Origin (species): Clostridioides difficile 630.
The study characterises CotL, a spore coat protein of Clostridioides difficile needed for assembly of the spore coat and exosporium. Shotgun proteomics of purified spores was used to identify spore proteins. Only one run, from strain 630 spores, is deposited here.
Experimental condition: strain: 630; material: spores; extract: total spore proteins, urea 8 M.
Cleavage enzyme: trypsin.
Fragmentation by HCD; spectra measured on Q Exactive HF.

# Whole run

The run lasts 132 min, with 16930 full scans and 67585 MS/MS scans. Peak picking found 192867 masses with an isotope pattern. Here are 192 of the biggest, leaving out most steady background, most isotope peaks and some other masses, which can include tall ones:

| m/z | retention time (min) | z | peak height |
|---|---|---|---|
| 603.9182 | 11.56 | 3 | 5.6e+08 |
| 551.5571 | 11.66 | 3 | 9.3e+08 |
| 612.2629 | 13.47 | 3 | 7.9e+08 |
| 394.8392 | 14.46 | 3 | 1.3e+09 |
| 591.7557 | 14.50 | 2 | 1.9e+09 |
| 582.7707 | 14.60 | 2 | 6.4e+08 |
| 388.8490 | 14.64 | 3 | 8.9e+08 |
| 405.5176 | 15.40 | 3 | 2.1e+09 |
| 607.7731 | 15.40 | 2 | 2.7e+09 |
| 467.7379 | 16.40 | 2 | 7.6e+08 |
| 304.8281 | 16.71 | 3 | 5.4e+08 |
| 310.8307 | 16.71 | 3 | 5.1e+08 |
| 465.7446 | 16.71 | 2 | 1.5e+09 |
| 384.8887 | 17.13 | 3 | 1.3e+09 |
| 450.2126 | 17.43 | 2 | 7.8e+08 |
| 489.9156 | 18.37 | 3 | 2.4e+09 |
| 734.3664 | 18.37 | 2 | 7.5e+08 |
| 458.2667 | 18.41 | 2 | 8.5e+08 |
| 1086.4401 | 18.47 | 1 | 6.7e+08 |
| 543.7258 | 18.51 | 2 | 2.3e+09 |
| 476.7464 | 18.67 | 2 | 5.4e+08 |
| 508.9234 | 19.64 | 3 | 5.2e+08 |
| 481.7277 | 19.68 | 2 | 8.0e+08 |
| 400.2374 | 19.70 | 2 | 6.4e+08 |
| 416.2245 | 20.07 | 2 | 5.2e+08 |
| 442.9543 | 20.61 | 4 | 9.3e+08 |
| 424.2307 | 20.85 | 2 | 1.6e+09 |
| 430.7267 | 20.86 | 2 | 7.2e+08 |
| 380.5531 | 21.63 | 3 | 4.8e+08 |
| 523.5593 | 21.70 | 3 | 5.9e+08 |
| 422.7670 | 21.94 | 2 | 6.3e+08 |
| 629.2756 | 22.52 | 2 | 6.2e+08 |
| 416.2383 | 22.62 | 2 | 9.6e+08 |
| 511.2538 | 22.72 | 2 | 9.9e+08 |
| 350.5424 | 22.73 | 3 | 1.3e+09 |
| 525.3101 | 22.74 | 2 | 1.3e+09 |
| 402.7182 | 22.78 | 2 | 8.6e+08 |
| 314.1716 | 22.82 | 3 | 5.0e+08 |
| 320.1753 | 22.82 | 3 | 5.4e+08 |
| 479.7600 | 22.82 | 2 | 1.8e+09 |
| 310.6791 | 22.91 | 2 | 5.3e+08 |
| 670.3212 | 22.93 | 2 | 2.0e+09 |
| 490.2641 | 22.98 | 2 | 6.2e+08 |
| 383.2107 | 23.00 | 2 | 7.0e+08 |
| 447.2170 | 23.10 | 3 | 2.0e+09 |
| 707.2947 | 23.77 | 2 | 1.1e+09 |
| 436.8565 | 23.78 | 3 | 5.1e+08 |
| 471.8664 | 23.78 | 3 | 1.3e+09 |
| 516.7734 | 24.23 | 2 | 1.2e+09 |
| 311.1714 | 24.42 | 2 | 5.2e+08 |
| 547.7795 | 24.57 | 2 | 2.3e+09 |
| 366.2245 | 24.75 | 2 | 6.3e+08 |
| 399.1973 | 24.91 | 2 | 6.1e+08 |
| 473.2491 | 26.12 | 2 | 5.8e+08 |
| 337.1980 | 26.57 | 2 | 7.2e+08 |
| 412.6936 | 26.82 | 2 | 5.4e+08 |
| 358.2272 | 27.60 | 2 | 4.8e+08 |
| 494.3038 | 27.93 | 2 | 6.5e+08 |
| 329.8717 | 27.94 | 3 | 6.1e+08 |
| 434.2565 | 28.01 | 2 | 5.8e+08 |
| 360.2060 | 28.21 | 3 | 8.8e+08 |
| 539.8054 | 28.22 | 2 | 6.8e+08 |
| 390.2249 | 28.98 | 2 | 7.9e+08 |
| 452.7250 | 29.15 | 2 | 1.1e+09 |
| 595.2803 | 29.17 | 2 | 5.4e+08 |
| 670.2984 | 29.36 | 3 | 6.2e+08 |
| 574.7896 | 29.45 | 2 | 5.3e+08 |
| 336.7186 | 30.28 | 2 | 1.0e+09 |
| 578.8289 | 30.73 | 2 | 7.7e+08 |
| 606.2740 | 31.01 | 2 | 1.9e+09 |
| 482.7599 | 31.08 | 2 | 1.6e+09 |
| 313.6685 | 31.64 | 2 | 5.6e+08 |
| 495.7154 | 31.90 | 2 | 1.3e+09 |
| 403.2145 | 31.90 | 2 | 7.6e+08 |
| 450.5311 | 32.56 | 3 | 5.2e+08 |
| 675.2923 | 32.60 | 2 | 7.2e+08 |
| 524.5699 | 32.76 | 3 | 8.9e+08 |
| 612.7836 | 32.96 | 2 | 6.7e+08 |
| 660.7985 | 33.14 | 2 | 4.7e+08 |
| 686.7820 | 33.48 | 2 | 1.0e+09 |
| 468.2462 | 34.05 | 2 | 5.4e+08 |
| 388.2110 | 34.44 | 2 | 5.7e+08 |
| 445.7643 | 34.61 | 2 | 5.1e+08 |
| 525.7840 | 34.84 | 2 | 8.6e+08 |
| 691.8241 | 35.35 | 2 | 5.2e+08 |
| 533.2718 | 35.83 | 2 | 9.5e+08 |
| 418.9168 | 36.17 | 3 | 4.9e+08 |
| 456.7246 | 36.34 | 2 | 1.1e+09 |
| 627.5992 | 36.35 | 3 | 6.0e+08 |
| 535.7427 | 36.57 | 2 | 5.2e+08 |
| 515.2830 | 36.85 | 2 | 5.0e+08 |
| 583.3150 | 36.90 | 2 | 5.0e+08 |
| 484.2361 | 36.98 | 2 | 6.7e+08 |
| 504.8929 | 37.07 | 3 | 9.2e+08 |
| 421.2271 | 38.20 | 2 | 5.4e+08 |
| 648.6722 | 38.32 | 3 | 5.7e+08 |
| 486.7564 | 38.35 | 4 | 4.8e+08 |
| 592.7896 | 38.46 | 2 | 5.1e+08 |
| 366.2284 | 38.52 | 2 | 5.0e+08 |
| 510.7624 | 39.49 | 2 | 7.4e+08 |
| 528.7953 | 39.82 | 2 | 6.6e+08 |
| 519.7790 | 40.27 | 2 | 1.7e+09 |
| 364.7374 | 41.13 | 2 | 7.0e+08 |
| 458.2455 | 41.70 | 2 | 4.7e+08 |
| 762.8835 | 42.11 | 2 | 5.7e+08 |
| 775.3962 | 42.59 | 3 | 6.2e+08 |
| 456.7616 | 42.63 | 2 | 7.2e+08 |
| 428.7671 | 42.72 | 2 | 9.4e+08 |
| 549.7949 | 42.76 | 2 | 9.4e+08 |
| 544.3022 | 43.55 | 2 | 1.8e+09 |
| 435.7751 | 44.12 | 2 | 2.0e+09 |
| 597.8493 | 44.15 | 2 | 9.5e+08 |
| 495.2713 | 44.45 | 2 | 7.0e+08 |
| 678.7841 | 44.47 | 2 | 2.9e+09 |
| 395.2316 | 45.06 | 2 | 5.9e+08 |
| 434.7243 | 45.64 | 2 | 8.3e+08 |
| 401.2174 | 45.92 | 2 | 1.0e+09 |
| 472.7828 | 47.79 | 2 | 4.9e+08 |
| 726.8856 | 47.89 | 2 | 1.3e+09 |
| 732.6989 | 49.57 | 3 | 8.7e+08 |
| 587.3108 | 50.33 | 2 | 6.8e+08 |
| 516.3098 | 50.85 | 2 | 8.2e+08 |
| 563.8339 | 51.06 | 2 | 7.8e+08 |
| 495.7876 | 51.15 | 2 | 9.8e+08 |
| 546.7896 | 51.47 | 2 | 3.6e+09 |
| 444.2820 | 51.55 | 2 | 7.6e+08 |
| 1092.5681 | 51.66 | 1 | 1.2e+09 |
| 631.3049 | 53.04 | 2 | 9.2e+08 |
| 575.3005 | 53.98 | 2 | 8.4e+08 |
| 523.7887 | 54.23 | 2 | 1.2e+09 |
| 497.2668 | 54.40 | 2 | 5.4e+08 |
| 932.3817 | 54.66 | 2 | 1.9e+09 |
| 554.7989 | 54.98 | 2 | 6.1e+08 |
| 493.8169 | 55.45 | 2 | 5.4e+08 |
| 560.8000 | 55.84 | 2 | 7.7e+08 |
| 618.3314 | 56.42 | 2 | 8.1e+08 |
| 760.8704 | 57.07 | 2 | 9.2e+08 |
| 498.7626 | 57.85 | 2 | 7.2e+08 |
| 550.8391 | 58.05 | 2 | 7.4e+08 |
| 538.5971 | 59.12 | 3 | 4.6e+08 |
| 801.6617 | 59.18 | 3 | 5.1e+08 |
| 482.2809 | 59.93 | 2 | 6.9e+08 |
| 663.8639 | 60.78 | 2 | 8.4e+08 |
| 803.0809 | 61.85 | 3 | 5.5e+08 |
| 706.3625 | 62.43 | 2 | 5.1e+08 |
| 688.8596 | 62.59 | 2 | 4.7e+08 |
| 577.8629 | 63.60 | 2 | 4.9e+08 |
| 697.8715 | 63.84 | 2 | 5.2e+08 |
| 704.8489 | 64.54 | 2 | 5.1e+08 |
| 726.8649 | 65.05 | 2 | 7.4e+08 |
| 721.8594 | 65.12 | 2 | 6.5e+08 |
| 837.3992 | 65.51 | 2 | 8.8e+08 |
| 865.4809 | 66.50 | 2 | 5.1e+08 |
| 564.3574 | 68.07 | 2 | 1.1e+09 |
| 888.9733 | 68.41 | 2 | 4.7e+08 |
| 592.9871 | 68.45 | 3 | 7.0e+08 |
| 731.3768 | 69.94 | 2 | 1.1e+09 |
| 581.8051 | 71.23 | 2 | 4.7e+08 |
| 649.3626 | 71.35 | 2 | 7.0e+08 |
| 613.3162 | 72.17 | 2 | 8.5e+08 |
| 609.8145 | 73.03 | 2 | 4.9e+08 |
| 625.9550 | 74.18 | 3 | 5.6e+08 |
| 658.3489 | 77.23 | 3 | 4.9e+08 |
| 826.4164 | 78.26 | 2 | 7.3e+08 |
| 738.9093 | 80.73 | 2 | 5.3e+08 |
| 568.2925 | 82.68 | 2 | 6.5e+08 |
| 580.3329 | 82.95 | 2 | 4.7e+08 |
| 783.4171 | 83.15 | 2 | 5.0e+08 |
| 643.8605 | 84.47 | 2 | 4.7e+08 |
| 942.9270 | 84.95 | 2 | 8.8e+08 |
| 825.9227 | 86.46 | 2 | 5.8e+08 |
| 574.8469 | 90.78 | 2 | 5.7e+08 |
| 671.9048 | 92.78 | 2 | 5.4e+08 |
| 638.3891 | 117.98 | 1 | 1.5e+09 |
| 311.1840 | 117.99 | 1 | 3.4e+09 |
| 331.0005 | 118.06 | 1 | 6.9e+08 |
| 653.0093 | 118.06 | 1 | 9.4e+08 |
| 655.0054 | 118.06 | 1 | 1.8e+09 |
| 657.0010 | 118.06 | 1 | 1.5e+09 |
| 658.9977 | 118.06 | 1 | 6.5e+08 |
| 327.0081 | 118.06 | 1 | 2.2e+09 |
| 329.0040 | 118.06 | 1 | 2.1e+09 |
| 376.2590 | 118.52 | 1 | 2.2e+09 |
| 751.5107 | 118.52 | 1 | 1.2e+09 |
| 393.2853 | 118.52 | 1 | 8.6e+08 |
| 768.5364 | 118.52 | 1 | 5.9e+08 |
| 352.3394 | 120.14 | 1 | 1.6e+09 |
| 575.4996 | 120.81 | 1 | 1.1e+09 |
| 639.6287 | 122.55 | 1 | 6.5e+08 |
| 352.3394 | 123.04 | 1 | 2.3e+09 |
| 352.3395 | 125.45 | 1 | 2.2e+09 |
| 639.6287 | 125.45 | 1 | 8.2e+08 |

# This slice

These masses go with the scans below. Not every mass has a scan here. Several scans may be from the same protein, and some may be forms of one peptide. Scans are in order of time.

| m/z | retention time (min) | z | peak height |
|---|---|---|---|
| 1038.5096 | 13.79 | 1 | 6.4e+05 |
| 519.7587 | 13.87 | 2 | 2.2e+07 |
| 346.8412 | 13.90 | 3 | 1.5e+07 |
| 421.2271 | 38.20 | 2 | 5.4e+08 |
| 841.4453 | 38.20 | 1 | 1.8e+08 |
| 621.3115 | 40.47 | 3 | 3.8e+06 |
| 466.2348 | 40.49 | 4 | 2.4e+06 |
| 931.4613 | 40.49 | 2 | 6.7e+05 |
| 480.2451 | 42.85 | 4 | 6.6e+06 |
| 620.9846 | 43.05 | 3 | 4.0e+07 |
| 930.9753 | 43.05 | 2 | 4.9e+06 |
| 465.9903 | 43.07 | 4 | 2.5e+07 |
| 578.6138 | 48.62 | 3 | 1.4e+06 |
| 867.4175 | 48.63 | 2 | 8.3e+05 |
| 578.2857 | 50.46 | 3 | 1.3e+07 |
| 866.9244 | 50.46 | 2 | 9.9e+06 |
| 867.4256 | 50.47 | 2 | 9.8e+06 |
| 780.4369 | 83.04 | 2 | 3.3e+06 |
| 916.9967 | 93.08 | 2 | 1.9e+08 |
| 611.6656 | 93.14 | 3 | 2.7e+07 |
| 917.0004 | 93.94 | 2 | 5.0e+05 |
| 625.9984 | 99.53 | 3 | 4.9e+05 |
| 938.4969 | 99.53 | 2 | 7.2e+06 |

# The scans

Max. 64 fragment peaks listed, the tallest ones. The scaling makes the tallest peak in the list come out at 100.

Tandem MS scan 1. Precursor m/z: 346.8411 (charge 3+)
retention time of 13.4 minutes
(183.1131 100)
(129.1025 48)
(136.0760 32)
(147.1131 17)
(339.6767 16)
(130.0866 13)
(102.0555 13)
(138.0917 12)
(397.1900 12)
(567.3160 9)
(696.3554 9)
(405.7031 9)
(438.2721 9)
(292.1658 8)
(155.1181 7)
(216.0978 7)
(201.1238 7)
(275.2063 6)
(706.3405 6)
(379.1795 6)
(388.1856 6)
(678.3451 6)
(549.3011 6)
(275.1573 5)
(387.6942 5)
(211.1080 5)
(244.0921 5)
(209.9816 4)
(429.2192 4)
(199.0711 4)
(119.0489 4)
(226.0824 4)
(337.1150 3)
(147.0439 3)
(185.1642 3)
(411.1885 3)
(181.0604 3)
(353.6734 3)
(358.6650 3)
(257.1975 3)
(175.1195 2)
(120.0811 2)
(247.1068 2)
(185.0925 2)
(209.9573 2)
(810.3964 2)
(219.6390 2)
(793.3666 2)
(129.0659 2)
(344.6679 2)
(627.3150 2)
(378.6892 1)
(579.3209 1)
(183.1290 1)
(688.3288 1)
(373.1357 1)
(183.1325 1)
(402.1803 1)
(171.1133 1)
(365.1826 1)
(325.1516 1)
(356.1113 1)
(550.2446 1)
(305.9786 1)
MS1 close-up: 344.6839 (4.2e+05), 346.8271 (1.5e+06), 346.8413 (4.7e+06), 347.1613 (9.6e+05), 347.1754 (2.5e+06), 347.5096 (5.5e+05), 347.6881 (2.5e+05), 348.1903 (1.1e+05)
Shortlist:
1. EVNEEYKK [98%]
Assignments:
147.11,y1
275.21,y2
438.27,y3
219.64,y3^2+
567.32,y4
696.36,y5
810.40,y6
405.70,y6^2+
129.10,y1-H2O
130.09,y1-NH3
257.20,y2-H2O
549.30,y4-H2O
275.16,y4-H2O^2+
678.35,y5-H2O
339.68,y5-H2O^2+
793.37,y6-NH3
397.19,y6-NH3^2+
211.11,b2-H2O
325.15,b3-H2O
102.06,a1
201.12,a2
373.14,internal NEE
136.08,immonium Y

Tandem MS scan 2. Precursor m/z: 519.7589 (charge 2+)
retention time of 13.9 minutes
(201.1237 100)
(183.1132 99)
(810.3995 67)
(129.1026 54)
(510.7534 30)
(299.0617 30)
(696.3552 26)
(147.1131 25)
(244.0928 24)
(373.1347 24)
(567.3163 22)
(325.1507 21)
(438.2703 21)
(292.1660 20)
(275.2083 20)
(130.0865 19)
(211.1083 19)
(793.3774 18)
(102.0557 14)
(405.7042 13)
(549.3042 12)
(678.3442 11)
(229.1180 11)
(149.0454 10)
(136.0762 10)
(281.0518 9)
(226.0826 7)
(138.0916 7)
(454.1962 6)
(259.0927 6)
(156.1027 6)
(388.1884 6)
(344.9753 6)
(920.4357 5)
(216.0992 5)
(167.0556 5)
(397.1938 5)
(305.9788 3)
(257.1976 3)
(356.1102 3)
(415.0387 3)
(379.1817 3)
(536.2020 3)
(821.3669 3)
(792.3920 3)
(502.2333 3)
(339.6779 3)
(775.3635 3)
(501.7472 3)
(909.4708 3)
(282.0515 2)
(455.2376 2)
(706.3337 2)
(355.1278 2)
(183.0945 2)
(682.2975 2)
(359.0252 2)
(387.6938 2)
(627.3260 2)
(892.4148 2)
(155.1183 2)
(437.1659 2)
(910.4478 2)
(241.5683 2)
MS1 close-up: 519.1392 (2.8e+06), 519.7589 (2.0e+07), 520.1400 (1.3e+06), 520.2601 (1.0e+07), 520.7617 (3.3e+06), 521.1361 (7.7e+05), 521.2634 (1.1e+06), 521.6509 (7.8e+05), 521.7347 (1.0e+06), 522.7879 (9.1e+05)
The same neutral mass as scan 1, in a different charge state and at about the same time. Recurring here: scan 1's y1, y2, y3, y4, y5, y6 and y6^2+.
Shortlist:
1. EVNEEYKK [99%]
Assignments:
147.11,y1
275.21,y2
438.27,y3
567.32,y4
696.36,y5
810.40,y6
405.70,y6^2+
909.47,y7
455.24,y7^2+
229.12,b2
892.41,b7
129.10,y1-H2O
130.09,y1-NH3
257.20,y2-H2O
549.30,y4-H2O
678.34,y5-H2O
339.68,y5-H2O^2+
792.39,y6-H2O
793.38,y6-NH3
397.19,y6-NH3^2+
211.11,b2-H2O
325.15,b3-H2O
454.20,b4-H2O
102.06,a1
201.12,a2
510.75,precursor-H2O^2+
216.10,internal NE-CO
226.08,internal NE-H2O
244.09,internal NE
259.09,internal EE
292.17,internal YK
355.13,internal NEE-H2O
373.13,internal NEE
536.20,internal NEEY
136.08,immonium Y

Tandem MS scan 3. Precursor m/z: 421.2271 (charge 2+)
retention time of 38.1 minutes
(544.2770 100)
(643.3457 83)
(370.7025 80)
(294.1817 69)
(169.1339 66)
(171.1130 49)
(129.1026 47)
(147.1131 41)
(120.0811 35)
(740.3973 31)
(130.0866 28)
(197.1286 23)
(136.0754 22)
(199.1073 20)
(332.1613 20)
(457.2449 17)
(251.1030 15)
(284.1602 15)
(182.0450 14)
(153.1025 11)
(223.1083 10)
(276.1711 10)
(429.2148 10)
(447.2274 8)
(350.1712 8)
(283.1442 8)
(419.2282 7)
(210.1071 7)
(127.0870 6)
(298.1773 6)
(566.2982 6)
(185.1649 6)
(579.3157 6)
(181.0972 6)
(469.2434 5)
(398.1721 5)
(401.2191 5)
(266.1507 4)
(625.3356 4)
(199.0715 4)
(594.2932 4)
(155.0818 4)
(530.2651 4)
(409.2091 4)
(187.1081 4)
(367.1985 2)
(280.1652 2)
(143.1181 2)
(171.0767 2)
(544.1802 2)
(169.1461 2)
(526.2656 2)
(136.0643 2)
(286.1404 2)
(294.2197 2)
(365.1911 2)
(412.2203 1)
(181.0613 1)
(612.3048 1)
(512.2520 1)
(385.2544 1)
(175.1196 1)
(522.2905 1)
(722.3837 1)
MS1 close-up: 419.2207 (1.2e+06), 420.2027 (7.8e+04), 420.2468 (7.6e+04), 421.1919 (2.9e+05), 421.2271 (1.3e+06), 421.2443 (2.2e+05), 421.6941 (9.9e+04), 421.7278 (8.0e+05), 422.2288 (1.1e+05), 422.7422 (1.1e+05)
Shortlist:
1. TPVSYFK [99%]
Assignments:
147.11,y1
294.18,y2
457.24,y3
544.28,y4
643.35,y5
740.40,y6
370.70,y6^2+
199.11,b2
298.18,b3
129.10,y1-H2O
130.09,y1-NH3
276.17,y2-H2O
526.27,y4-H2O
625.34,y5-H2O
722.38,y6-H2O
181.10,b2-H2O
280.17,b3-H2O
367.20,b4-H2O
530.27,b5-H2O
171.11,a2
412.22,precursor-H2O^2+
169.13,internal PV-CO
187.11,internal VS
197.13,internal PV
223.11,internal SY-CO
251.10,internal SY
266.15,internal PVS-H2O
284.16,internal PVS
332.16,internal VSY-H2O
350.17,internal VSY
398.17,internal SYF
447.23,internal PVSY
594.29,internal PVSYF
120.08,immonium F
136.08,immonium Y

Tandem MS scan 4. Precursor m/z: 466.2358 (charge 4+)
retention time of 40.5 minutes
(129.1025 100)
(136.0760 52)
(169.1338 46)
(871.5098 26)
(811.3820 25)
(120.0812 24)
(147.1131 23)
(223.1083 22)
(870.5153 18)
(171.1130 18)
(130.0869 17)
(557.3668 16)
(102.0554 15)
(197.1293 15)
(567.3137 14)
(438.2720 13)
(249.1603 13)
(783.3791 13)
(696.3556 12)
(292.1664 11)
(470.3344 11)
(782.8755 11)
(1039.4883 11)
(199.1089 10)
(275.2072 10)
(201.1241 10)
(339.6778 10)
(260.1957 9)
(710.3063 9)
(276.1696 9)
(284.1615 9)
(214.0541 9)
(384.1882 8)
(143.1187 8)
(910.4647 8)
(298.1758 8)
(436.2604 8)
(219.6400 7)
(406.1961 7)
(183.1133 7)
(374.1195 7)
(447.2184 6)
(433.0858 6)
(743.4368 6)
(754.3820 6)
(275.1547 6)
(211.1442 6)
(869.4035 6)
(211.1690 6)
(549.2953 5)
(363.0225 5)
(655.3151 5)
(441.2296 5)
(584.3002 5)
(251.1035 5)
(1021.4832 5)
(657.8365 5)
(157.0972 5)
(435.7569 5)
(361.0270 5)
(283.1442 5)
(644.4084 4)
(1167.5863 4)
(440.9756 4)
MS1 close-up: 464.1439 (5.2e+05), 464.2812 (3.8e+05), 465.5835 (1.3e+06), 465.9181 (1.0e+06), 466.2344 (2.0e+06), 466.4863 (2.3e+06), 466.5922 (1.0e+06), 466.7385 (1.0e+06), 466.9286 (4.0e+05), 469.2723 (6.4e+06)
Against scan 2, this peptide measures about 823.41 Da heavier. Shared peaks include that scan's y1, y2, y3, y4 and y5.
Shortlist:
1. TPVSYFKEVN(+0.98)EEYKK [99%]
Assignments:
147.11,y1
275.21,y2
438.27,y3
219.64,y3^2+
567.31,y4
284.16,y4^2+
696.36,y5
811.38,y6
406.20,y6^2+
910.46,y7
1039.49,y8
1167.59,y9
584.30,y9^2+
657.84,y10^2+
782.88,y12^2+
440.98,y14^4+
199.11,b2
298.18,b3
129.10,y1-H2O
130.09,y1-NH3
549.30,y4-H2O
275.15,y4-H2O^2+
339.68,y5-H2O^2+
447.22,y7-NH3^2+
1021.48,y8-H2O
171.11,a2
169.13,internal PV-CO
197.13,internal PV
223.11,internal SY-CO
251.10,internal SY
276.17,internal FK
292.17,internal YK
374.12,internal N(+0.98)EE
102.06,immonium E
120.08,immonium F
136.08,immonium Y
441.23,y14^4+ isotope
783.38,y12^2+ isotope

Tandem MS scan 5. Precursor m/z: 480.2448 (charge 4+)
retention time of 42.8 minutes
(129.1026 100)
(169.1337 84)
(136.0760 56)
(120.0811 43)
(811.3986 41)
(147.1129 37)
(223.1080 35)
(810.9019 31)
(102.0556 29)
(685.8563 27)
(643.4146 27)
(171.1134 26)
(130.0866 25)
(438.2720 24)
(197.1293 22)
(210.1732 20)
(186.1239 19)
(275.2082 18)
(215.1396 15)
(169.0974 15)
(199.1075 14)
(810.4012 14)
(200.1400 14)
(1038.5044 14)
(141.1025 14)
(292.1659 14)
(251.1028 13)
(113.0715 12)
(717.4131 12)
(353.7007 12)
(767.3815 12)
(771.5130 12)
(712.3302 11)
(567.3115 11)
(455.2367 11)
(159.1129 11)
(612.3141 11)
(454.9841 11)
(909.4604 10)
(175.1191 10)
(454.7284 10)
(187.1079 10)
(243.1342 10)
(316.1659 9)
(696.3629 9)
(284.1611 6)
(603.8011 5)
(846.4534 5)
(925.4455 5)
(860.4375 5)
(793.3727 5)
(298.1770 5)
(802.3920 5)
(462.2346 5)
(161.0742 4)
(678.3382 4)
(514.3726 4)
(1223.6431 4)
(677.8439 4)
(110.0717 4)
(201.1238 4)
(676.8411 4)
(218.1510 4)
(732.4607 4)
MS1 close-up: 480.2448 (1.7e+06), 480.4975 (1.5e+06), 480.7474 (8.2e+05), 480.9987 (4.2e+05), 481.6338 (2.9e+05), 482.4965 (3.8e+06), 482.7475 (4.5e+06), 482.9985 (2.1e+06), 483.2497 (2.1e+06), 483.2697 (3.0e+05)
Relative to scan 4, this peptide measures about 56.04 Da heavier. Shared peaks include scan 4's b2, b3, y1, y2, y3, y4, y4^2+ and y5. Shifted by that mass, divided by the ion's charge: that scan's y9 to 1223.64, y9^2+ to 612.31, y10^2+ to 685.86, y12^2+ to 810.90, y14^4+ to 454.98.
Shortlist:
1. TPVSYFK(+57.02)EVNEEYKK [85%]
Assignments:
147.11,y1
275.21,y2
438.27,y3
567.31,y4
284.16,y4^2+
696.36,y5
810.40,y6
909.46,y7
455.24,y7^2+
1038.50,y8
1223.64,y9
612.31,y9^2+
685.86,y10^2+
767.38,y11^2+
810.90,y12^2+
860.44,y13^2+
454.98,y14^4+
199.11,b2
298.18,b3
129.10,y1-H2O
130.09,y1-NH3
678.34,y5-H2O
793.37,y6-NH3
603.80,y9-NH3^2+
676.84,y10-H2O^2+
802.39,y12-NH3^2+
171.11,a2
159.11,internal VS-CO
169.10,internal VS-H2O
169.13,internal PV-CO
187.11,internal VS
197.13,internal PV
223.11,internal SY-CO
251.10,internal SY
292.17,internal YK
462.23,internal FK(+57.02)E
102.06,immonium E
120.08,immonium F
136.08,immonium Y
811.40,y12^2+ isotope

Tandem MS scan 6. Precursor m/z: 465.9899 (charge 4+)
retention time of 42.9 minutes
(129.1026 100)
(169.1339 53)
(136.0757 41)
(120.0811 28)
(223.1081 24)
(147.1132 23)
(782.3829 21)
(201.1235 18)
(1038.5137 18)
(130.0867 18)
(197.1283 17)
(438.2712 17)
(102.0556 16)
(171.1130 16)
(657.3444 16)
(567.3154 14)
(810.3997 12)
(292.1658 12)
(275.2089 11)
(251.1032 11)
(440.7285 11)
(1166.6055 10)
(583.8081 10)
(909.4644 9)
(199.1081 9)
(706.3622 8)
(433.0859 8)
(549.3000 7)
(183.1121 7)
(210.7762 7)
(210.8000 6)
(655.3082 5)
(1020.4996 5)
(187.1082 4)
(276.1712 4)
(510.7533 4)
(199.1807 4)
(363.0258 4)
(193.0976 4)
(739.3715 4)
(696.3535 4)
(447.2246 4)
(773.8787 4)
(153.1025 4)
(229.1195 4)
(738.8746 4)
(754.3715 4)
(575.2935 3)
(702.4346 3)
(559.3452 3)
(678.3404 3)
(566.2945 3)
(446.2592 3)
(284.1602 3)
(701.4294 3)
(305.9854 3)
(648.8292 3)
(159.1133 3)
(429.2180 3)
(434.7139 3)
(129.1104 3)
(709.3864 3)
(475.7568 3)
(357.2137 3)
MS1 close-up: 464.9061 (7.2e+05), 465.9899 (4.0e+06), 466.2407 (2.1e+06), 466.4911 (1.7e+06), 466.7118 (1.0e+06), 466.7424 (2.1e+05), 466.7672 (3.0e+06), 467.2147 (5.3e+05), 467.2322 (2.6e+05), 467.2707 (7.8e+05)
Compared with scan 5, this peptide measures about 57.02 Da lighter. Shared peaks include scan 5's y2, y3, y4, y4^2+, y5, y6, y7 and y8. Shifted by that mass, divided by the ion's charge: that scan's y9 to 1166.61, y9^2+ to 583.81, y10^2+ to 657.34, y11^2+ to 738.87, y12^2+ to 782.38.
Shortlist:
1. TPVSYFKEVNEEYKK [99%]
Assignments:
147.11,y1
275.21,y2
438.27,y3
567.32,y4
284.16,y4^2+
696.35,y5
810.40,y6
909.46,y7
1038.51,y8
1166.61,y9
583.81,y9^2+
657.34,y10^2+
738.87,y11^2+
782.38,y12^2+
440.73,y14^4+
199.11,b2
129.10,y1-H2O
130.09,y1-NH3
549.30,y4-H2O
678.34,y5-H2O
1020.50,y8-H2O
510.75,y8-H2O^2+
575.29,y9-NH3^2+
648.83,y10-NH3^2+
773.88,y12-NH3^2+
171.11,a2
159.11,internal VS-CO
169.13,internal PV-CO
187.11,internal VS
197.13,internal PV
201.12,internal EV-CO
223.11,internal SY-CO
229.12,internal EV
251.10,internal SY
276.17,internal FK
292.17,internal YK
357.21,internal KEV
447.22,internal PVSY
102.06,immonium E
120.08,immonium F
136.08,immonium Y
739.37,y11^2+ isotope

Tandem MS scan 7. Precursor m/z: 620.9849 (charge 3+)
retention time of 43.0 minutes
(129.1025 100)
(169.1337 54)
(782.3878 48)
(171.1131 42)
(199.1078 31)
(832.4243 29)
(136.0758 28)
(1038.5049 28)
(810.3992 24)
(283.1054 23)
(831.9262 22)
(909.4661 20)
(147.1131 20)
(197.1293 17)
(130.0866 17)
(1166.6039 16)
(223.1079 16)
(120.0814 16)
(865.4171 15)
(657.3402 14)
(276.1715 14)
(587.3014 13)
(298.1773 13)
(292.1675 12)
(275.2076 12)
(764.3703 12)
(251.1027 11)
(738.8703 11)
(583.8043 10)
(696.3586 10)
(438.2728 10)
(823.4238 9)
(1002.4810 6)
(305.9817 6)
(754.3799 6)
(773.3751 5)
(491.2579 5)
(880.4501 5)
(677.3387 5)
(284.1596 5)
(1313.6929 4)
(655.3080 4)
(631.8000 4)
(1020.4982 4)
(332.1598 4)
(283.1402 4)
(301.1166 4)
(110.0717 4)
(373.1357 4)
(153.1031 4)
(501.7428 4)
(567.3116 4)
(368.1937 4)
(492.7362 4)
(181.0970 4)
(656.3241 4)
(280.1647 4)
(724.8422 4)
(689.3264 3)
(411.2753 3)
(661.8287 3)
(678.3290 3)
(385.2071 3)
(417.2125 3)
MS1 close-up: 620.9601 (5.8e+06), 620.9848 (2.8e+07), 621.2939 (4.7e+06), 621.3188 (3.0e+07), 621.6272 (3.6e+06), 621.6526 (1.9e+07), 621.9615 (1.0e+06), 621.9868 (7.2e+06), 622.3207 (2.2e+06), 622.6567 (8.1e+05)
The same neutral mass as scan 6, in a different charge state and at about the same time. Recurring here: that scan's y6, y7, y8, y9, y9^2+, y10^2+, y11^2+ and y12^2+.
Shortlist:
1. TPVSYFKEVNEEYKK [99%]
Assignments:
147.11,y1
275.21,y2
438.27,y3
567.31,y4
284.16,y4^2+
696.36,y5
810.40,y6
909.47,y7
1038.50,y8
1166.60,y9
583.80,y9^2+
1313.69,y10
657.34,y10^2+
738.87,y11^2+
782.39,y12^2+
831.93,y13^2+
880.45,y14^2+
587.30,y14^3+
199.11,b2
298.18,b3
385.21,b4
823.42,b7
129.10,y1-H2O
130.09,y1-NH3
1020.50,y8-H2O
773.38,y12-H2O^2+
181.10,b2-H2O
280.16,b3-H2O
677.34,b6-H2O
171.11,a2
169.13,internal PV-CO
197.13,internal PV
223.11,internal SY-CO
251.10,internal SY
276.17,internal FK
292.17,internal YK
373.14,internal NEE
120.08,immonium F
136.08,immonium Y
832.42,y13^2+ isotope

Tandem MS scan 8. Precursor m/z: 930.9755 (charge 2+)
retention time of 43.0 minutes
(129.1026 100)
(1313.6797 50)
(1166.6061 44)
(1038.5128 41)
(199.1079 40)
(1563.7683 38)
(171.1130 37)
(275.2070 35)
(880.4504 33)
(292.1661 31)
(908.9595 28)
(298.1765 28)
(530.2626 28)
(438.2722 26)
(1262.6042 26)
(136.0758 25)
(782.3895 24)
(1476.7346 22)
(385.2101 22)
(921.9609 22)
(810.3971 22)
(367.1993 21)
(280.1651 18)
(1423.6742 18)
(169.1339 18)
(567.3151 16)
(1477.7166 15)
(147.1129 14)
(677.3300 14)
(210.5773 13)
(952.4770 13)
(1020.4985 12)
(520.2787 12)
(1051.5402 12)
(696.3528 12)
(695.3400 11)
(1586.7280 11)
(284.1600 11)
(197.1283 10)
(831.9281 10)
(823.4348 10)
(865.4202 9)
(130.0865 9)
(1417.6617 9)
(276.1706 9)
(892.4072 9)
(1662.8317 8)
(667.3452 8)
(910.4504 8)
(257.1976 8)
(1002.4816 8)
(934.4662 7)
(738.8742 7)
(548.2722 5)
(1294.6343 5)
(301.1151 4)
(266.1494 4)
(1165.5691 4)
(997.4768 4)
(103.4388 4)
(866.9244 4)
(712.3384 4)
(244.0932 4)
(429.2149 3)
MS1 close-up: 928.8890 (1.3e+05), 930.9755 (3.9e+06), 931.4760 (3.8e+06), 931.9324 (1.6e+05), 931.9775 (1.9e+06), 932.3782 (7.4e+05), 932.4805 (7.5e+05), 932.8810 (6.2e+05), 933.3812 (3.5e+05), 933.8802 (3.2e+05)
The same neutral mass as scan 7, at another charge and at about the same time. The peaks in common include scan 7's y6, y8, y9, y10, y11^2+, y12^2+, y13^2+ and y14^2+.
Shortlist:
1. TPVSYFKEVNEEYKK [99%]
Assignments:
147.11,y1
275.21,y2
438.27,y3
567.32,y4
696.35,y5
810.40,y6
1038.51,y8
1166.61,y9
1313.68,y10
1476.73,y11
738.87,y11^2+
1563.77,y12
782.39,y12^2+
1662.83,y13
831.93,y13^2+
880.45,y14^2+
199.11,b2
298.18,b3
385.21,b4
548.27,b5
695.34,b6
823.43,b7
952.48,b8
1051.54,b9
1294.63,b11
1423.67,b12
712.34,b12^2+
1586.73,b13
129.10,y1-H2O
130.09,y1-NH3
257.20,y2-H2O
1020.50,y8-H2O
280.17,b3-H2O
367.20,b4-H2O
530.26,b5-H2O
677.33,b6-H2O
934.47,b8-H2O
171.11,a2
520.28,a5
667.35,a6
921.96,precursor-H2O^2+
169.13,internal PV-CO
197.13,internal PV
244.09,internal NE
266.15,internal PVS-H2O
276.17,internal FK
284.16,internal PVS
292.17,internal YK
136.08,immonium Y

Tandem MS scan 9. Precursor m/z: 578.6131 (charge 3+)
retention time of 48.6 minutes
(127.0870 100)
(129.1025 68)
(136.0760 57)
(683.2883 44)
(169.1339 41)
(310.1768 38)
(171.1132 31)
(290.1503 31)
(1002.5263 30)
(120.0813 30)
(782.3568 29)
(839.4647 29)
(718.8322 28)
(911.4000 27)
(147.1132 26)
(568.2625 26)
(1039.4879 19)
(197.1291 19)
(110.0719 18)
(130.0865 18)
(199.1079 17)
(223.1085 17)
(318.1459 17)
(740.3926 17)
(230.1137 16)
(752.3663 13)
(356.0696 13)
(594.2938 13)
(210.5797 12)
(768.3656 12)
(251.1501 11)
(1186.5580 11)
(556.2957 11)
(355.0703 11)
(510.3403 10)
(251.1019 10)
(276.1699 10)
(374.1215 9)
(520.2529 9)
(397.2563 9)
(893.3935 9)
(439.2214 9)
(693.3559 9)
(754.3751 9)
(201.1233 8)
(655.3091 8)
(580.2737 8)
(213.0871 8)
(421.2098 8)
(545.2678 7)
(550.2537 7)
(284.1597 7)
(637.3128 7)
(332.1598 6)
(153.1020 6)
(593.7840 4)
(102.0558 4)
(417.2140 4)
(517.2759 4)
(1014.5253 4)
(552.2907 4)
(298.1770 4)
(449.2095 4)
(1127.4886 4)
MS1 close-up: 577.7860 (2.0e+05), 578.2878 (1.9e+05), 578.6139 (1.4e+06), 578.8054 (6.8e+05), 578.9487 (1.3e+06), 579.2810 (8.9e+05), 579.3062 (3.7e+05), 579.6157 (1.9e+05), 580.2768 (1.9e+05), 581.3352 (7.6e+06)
Against scan 4, this peptide measures about 128.10 Da lighter. Shared peaks include scan 4's b2, b3 and y1. Moved by the same mass: that scan's y3 to 310.18 (y2 here), y4 to 439.22 (y3 here), y5 to 568.26 (y4 here), y6 to 683.29 (y5 here), y7 to 782.36 (y6 here).
Shortlist:
1. TPVSYFKEVN(+0.98)EEYK [99%]
Assignments:
147.11,y1
310.18,y2
439.22,y3
568.26,y4
683.29,y5
782.36,y6
911.40,y7
1039.49,y8
520.25,y8^2+
1186.56,y9
593.78,y9^2+
718.83,y11^2+
768.37,y12^2+
199.11,b2
298.18,b3
129.10,y1-H2O
130.09,y1-NH3
421.21,y3-H2O
550.25,y4-H2O
893.39,y7-H2O
517.28,b9-H2O^2+
171.11,a2
169.13,internal PV-CO
197.13,internal PV
223.11,internal SY-CO
251.10,internal SY
276.17,internal FK
284.16,internal PVS
374.12,internal N(+0.98)EE
594.29,internal PVSYF
102.06,immonium E
120.08,immonium F
136.08,immonium Y

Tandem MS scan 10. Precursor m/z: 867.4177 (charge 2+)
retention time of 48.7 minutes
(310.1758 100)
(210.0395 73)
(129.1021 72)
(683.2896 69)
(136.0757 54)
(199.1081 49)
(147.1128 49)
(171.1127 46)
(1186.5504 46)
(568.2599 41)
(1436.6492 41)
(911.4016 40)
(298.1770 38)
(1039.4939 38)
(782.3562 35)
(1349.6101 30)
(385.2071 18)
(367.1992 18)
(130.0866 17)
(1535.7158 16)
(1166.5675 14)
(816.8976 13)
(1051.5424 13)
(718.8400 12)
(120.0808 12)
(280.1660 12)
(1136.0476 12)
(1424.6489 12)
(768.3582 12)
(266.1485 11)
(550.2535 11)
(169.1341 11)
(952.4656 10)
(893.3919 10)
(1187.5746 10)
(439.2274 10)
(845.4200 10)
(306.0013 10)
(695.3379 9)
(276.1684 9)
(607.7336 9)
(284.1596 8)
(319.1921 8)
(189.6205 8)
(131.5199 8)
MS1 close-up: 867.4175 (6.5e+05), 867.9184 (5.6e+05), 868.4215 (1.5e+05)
Same neutral mass as scan 9, in a different charge state and at about the same time. The peaks in common include that scan's y4, y5, y6, y7, y8, y9, y11^2+ and y12^2+.
Shortlist:
1. TPVSYFKEVN(+0.98)EEYK [99%]
Assignments:
147.11,y1
310.18,y2
439.23,y3
568.26,y4
683.29,y5
782.36,y6
911.40,y7
1039.49,y8
1186.55,y9
1349.61,y10
1436.65,y11
718.84,y11^2+
1535.72,y12
768.36,y12^2+
816.90,y13^2+
199.11,b2
298.18,b3
385.21,b4
695.34,b6
952.47,b8
1051.54,b9
1166.57,b10
1424.65,b12
129.10,y1-H2O
130.09,y1-NH3
550.25,y4-H2O
893.39,y7-H2O
280.17,b3-H2O
367.20,b4-H2O
171.11,a2
266.15,internal PVS-H2O
276.17,internal FK
284.16,internal PVS
120.08,immonium F
136.08,immonium Y

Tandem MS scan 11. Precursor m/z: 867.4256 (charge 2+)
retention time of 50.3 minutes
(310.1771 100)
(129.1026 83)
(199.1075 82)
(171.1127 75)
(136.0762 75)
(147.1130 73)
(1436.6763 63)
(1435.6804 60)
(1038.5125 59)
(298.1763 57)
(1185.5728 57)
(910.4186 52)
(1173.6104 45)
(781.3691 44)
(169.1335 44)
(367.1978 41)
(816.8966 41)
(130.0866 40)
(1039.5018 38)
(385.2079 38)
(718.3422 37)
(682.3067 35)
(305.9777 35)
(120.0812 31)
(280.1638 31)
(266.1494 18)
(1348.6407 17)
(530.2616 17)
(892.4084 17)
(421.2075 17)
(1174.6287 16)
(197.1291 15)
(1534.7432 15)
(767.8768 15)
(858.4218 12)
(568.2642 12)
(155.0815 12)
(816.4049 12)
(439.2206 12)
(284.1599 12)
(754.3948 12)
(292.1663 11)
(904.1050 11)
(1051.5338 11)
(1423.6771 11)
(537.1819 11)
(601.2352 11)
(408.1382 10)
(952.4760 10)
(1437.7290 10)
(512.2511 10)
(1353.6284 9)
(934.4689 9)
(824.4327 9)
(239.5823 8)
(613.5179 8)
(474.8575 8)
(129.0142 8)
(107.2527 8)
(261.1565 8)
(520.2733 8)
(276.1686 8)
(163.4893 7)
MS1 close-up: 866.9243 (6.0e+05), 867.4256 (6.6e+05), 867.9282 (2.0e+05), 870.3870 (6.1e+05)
Shortlist:
1. TPVSYFKEVNEEYK with an M+1 precursor [99%]
Assignments:
147.11,y1
310.18,y2
439.22,y3
568.26,y4
682.31,y5
781.37,y6
910.42,y7
1038.51,y8
1185.57,y9
1348.64,y10
1435.68,y11
718.34,y11^2+
1534.74,y12
767.88,y12^2+
816.40,y13^2+
199.11,b2
298.18,b3
385.21,b4
952.48,b8
1423.68,b12
129.10,y1-H2O
130.09,y1-NH3
292.17,y2-H2O
421.21,y3-H2O
892.41,y7-H2O
280.16,b3-H2O
367.20,b4-H2O
530.26,b5-H2O
934.47,b8-H2O
171.11,a2
858.42,precursor-NH3^2+
169.13,internal PV-CO
197.13,internal PV
266.15,internal PVS-H2O
276.17,internal FK
284.16,internal PVS
120.08,immonium F
136.08,immonium Y
1436.68,y11 isotope

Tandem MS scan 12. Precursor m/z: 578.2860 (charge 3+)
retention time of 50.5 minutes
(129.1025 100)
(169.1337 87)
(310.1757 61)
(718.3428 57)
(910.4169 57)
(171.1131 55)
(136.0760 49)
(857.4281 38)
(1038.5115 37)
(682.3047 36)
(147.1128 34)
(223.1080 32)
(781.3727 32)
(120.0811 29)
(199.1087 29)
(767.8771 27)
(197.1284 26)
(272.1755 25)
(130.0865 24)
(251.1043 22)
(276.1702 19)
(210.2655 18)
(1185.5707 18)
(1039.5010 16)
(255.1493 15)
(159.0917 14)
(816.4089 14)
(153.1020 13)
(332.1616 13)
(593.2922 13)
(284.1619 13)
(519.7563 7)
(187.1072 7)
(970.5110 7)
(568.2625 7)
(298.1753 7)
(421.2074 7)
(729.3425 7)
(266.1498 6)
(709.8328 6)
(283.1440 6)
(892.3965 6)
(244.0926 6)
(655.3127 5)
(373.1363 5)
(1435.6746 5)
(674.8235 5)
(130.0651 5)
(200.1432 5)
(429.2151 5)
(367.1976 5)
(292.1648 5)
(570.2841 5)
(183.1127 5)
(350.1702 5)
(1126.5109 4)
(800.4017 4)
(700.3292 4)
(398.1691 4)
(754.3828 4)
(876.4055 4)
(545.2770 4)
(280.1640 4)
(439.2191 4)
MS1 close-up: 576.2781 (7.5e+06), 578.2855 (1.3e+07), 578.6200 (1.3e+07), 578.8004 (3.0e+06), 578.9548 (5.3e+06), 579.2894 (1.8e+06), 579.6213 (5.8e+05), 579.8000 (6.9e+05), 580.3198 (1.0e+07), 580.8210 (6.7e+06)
Compared with scan 9, this peptide measures about 0.98 Da lighter. Recurring here: that scan's b2, b3, y1, y2, y3 and y4. Shifted by that mass, divided by the ion's charge: scan 9's y5 to 682.30, y6 to 781.37, y7 to 910.42, y8 to 1038.51, y8^2+ to 519.76.
Shortlist:
1. TPVSYFKEVNEEYK [99%]
Assignments:
147.11,y1
310.18,y2
439.22,y3
568.26,y4
682.30,y5
781.37,y6
910.42,y7
1038.51,y8
519.76,y8^2+
1185.57,y9
593.29,y9^2+
674.82,y10^2+
1435.67,y11
718.34,y11^2+
767.88,y12^2+
816.41,y13^2+
199.11,b2
298.18,b3
129.10,y1-H2O
130.09,y1-NH3
292.16,y2-H2O
421.21,y3-H2O
892.40,y7-H2O
709.83,y11-NH3^2+
280.16,b3-H2O
367.20,b4-H2O
171.11,a2
169.13,internal PV-CO
187.11,internal VS
197.13,internal PV
223.11,internal SY-CO
244.09,internal NE
251.10,internal SY
266.15,internal PVS-H2O
276.17,internal FK
284.16,internal PVS
332.16,internal VSY-H2O
350.17,internal VSY
373.14,internal NEE
398.17,internal SYF
120.08,immonium F
136.08,immonium Y

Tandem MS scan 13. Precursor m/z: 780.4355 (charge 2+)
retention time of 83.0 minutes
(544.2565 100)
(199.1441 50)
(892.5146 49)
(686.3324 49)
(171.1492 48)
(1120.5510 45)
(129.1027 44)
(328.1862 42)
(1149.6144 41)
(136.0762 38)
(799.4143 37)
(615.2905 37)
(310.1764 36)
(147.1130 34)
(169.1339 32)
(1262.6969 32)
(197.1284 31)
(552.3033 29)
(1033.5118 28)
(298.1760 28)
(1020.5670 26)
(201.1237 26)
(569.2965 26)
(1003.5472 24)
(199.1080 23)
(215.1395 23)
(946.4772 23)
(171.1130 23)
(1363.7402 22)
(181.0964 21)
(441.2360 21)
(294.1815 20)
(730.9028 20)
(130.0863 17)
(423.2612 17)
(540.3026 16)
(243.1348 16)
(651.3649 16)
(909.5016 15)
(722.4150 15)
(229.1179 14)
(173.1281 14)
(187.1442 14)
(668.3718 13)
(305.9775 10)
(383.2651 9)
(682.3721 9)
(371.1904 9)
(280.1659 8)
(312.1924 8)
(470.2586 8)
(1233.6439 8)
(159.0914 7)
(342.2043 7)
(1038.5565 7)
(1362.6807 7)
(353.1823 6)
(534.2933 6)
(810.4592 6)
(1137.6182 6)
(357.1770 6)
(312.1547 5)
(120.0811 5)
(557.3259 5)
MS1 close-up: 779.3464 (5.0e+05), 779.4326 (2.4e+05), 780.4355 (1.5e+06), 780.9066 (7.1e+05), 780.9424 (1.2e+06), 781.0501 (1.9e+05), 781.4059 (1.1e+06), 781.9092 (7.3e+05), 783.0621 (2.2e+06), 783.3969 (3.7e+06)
Shortlist:
1. VPTLEQIGAVELYK [99%]
Assignments:
147.11,y1
310.18,y2
423.26,y3
552.30,y4
651.36,y5
722.42,y6
892.51,y8
1020.57,y9
1149.61,y10
1262.70,y11
1363.74,y12
682.37,y12^2+
730.90,y13^2+
197.13,b2
298.18,b3
540.30,b5
909.50,b9
1137.62,b11
129.10,y1-H2O
130.09,y1-NH3
534.29,y4-H2O
1003.55,y9-NH3
280.17,b3-H2O
169.13,a2
171.11,internal IG
181.10,internal PT-H2O
187.14,internal TL-CO
199.11,internal PT
201.12,internal VE-CO
215.14,internal TL
229.12,internal VE
243.13,internal LE
294.18,internal PTL-H2O
312.19,internal PTL
342.20,internal VEL
353.18,internal LEQ-H2O
357.18,internal GAVE
371.19,internal LEQ
441.24,internal PTLE
569.30,internal PTLEQ
136.08,immonium Y

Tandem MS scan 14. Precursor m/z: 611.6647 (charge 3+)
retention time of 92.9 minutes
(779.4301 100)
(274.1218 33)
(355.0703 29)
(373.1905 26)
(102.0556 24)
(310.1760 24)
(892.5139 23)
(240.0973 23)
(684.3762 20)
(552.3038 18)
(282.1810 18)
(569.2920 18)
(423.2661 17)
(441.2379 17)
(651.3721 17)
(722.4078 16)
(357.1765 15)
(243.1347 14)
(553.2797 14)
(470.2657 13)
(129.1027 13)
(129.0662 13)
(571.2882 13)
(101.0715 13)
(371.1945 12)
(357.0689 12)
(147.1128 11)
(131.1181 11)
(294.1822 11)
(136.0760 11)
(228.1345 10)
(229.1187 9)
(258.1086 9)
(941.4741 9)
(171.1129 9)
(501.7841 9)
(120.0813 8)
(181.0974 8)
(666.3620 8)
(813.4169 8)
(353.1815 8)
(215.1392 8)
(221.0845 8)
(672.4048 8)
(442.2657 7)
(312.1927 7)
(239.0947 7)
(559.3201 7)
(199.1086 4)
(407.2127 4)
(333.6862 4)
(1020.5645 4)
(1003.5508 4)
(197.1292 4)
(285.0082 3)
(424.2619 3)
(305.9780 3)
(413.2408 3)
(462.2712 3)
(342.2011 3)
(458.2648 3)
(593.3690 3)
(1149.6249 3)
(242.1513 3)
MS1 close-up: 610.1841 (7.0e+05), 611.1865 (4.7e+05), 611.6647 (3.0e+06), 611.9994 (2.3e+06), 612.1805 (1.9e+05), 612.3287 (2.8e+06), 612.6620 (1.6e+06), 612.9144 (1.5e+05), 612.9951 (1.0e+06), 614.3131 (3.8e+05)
Against scan 13, this peptide measures about 273.12 Da heavier. The peaks in common include scan 13's y1, y2, y4, y5, y6, y8, y9 and y10. Shifted by that mass: scan 13's b3 to 571.29 (b5 here), b5 to 813.42 (b7 here).
Shortlist:
1. LC(+57.02)VPTLEQIGAVELYK [99%]
Assignments:
147.11,y1
310.18,y2
552.30,y4
651.37,y5
722.41,y6
779.43,y7
892.51,y8
1020.56,y9
1149.62,y10
274.12,b2
373.19,b3
571.29,b5
684.38,b6
813.42,b7
941.47,b8
129.10,y1-H2O
1003.55,y9-NH3
501.78,y9-H2O^2+
553.28,b5-H2O
666.36,b6-H2O
129.07,internal GA
171.11,internal IG
181.10,internal PT-H2O
197.13,internal VP
199.11,internal PT
215.14,internal TL
228.13,internal GAV
229.12,internal VE
240.10,internal EQ-H2O
242.15,internal QI
243.13,internal LE
258.11,internal EQ
294.18,internal PTL-H2O
312.19,internal PTL
342.20,internal VEL
353.18,internal LEQ-H2O
357.18,internal GAVE
371.19,internal LEQ
413.24,internal AVEL
441.24,internal PTLE
569.29,internal PTLEQ
101.07,immonium Q
102.06,immonium E
136.08,immonium Y

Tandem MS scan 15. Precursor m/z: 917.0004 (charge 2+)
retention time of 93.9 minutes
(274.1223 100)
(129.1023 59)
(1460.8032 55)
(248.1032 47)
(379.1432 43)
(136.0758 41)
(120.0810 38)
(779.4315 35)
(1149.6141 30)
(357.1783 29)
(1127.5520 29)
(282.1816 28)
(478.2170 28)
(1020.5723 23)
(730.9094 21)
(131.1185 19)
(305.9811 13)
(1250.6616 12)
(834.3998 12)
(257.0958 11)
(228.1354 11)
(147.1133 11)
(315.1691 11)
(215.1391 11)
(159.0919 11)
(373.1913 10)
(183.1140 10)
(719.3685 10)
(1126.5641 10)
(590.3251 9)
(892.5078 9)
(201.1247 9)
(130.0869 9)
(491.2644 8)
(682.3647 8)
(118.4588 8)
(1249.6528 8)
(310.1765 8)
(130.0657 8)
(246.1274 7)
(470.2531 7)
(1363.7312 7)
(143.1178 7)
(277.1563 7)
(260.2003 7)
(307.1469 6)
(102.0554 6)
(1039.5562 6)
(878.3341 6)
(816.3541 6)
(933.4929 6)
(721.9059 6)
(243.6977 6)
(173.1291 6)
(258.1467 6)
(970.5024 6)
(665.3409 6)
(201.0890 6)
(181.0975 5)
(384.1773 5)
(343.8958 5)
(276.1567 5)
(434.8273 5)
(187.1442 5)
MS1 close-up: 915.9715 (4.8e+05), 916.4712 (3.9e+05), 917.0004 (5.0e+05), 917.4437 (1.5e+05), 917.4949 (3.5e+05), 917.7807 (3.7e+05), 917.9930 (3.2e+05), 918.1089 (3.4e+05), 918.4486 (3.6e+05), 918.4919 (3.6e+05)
The same neutral mass as scan 14, at another charge. The peaks in common include scan 14's b2, b3, y1, y2, y7, y8, y9 and y10.
Shortlist:
1. LC(+57.02)VPTLEQIGAVELYK [85%]
Assignments:
147.11,y1
310.18,y2
779.43,y7
892.51,y8
1020.57,y9
1149.61,y10
1460.80,y13
730.91,y13^2+
274.12,b2
373.19,b3
129.10,y1-H2O
130.09,y1-NH3
721.91,y13-H2O^2+
246.13,a2
228.14,internal GAV
357.18,internal GAVE
102.06,immonium E
136.08,immonium Y

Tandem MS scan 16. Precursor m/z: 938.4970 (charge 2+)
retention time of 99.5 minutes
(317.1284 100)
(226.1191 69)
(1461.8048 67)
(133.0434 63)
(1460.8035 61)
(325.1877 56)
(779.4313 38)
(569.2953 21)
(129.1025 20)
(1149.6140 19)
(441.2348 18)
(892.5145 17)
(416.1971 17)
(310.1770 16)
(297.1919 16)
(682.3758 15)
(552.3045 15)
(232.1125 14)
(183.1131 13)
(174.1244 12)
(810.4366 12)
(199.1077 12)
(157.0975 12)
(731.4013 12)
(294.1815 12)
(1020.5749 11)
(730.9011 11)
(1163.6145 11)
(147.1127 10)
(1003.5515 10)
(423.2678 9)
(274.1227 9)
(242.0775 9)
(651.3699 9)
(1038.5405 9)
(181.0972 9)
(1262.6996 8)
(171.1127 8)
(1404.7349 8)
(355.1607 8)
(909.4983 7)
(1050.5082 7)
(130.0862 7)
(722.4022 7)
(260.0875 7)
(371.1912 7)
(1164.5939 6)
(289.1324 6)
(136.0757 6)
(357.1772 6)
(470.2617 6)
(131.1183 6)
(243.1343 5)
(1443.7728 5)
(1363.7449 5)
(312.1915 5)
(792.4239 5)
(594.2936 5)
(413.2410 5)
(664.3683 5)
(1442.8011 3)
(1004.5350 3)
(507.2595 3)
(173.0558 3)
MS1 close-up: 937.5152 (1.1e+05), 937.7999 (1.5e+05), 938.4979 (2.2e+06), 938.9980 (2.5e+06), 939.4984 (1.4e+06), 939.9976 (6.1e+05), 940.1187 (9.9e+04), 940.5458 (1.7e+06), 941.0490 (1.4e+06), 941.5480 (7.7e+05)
Against scan 15, the neutral mass is about 42.99 Da heavier. The peaks in common include that scan's y1, y2, y7, y8, y9, y10, y13 and y13^2+.
Shortlist:
1. (+43.01)-LC(+57.02)VPTLEQIGAVELYK [90%]
Assignments:
147.11,y1
310.18,y2
552.30,y4
651.37,y5
722.40,y6
779.43,y7
892.51,y8
1020.57,y9
1149.61,y10
1262.70,y11
1363.74,y12
682.38,y12^2+
1460.80,y13
730.90,y13^2+
157.10,b1
317.13,b2
416.20,b3
130.09,y1-NH3
1003.55,y9-NH3
1442.80,y13-H2O
1443.77,y13-NH3
129.10,a1
289.13,a2
171.11,internal IG
181.10,internal PT-H2O
199.11,internal PT
243.13,internal LE
294.18,internal PTL-H2O
312.19,internal PTL
357.18,internal GAVE
371.19,internal LEQ
413.24,internal AVEL
441.23,internal PTLE
569.30,internal PTLEQ
133.04,immonium C(cam)
136.08,immonium Y
731.40,y13^2+ isotope
1461.80,y13 isotope

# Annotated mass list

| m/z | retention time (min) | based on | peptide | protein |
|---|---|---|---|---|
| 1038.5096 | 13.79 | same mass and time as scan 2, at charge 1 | EVNEEYKK | aspB |
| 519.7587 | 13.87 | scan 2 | EVNEEYKK | aspB |
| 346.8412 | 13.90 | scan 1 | EVNEEYKK | aspB |
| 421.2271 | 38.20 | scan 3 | TPVSYFK | aspB |
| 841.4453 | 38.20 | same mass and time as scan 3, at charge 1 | TPVSYFK | aspB |
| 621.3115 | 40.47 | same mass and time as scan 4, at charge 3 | TPVSYFKEVN(+0.98)EEYKK | aspB |
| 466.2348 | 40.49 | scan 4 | TPVSYFKEVN(+0.98)EEYKK | aspB |
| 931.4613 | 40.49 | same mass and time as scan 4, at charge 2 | TPVSYFKEVN(+0.98)EEYKK | aspB |
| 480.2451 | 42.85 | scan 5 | TPVSYFK(+57.02)EVNEEYKK | aspB |
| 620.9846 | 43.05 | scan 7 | TPVSYFKEVNEEYKK | aspB |
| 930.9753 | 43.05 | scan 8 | TPVSYFKEVNEEYKK | aspB |
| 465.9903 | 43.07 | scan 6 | TPVSYFKEVNEEYKK | aspB |
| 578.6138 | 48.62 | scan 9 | TPVSYFKEVN(+0.98)EEYK | aspB |
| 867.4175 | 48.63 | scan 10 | TPVSYFKEVN(+0.98)EEYK | aspB |
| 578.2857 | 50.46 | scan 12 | TPVSYFKEVNEEYK | aspB |
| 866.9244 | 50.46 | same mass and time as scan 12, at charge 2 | TPVSYFKEVNEEYK | aspB |
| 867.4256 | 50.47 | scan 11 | TPVSYFKEVNEEYK with an M+1 precursor | aspB |
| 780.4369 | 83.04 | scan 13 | VPTLEQIGAVELYK | aspB |
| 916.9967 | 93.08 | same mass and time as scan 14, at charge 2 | LC(+57.02)VPTLEQIGAVELYK | aspB |
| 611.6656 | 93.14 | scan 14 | LC(+57.02)VPTLEQIGAVELYK | aspB |
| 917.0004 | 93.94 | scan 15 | LC(+57.02)VPTLEQIGAVELYK | aspB |
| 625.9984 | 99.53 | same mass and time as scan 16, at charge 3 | (+43.01)-LC(+57.02)VPTLEQIGAVELYK | aspB |
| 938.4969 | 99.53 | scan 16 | (+43.01)-LC(+57.02)VPTLEQIGAVELYK | aspB |

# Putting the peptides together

- Scans 1, 2, 3, 4, 5, 6, 7, 8, 9, 10, 11, 12, 13, 14, 15 and 16: 6 peptides of Aminotransferase (aspB, Q18BK6). These scans cover residues 266-296 of its 398 residues.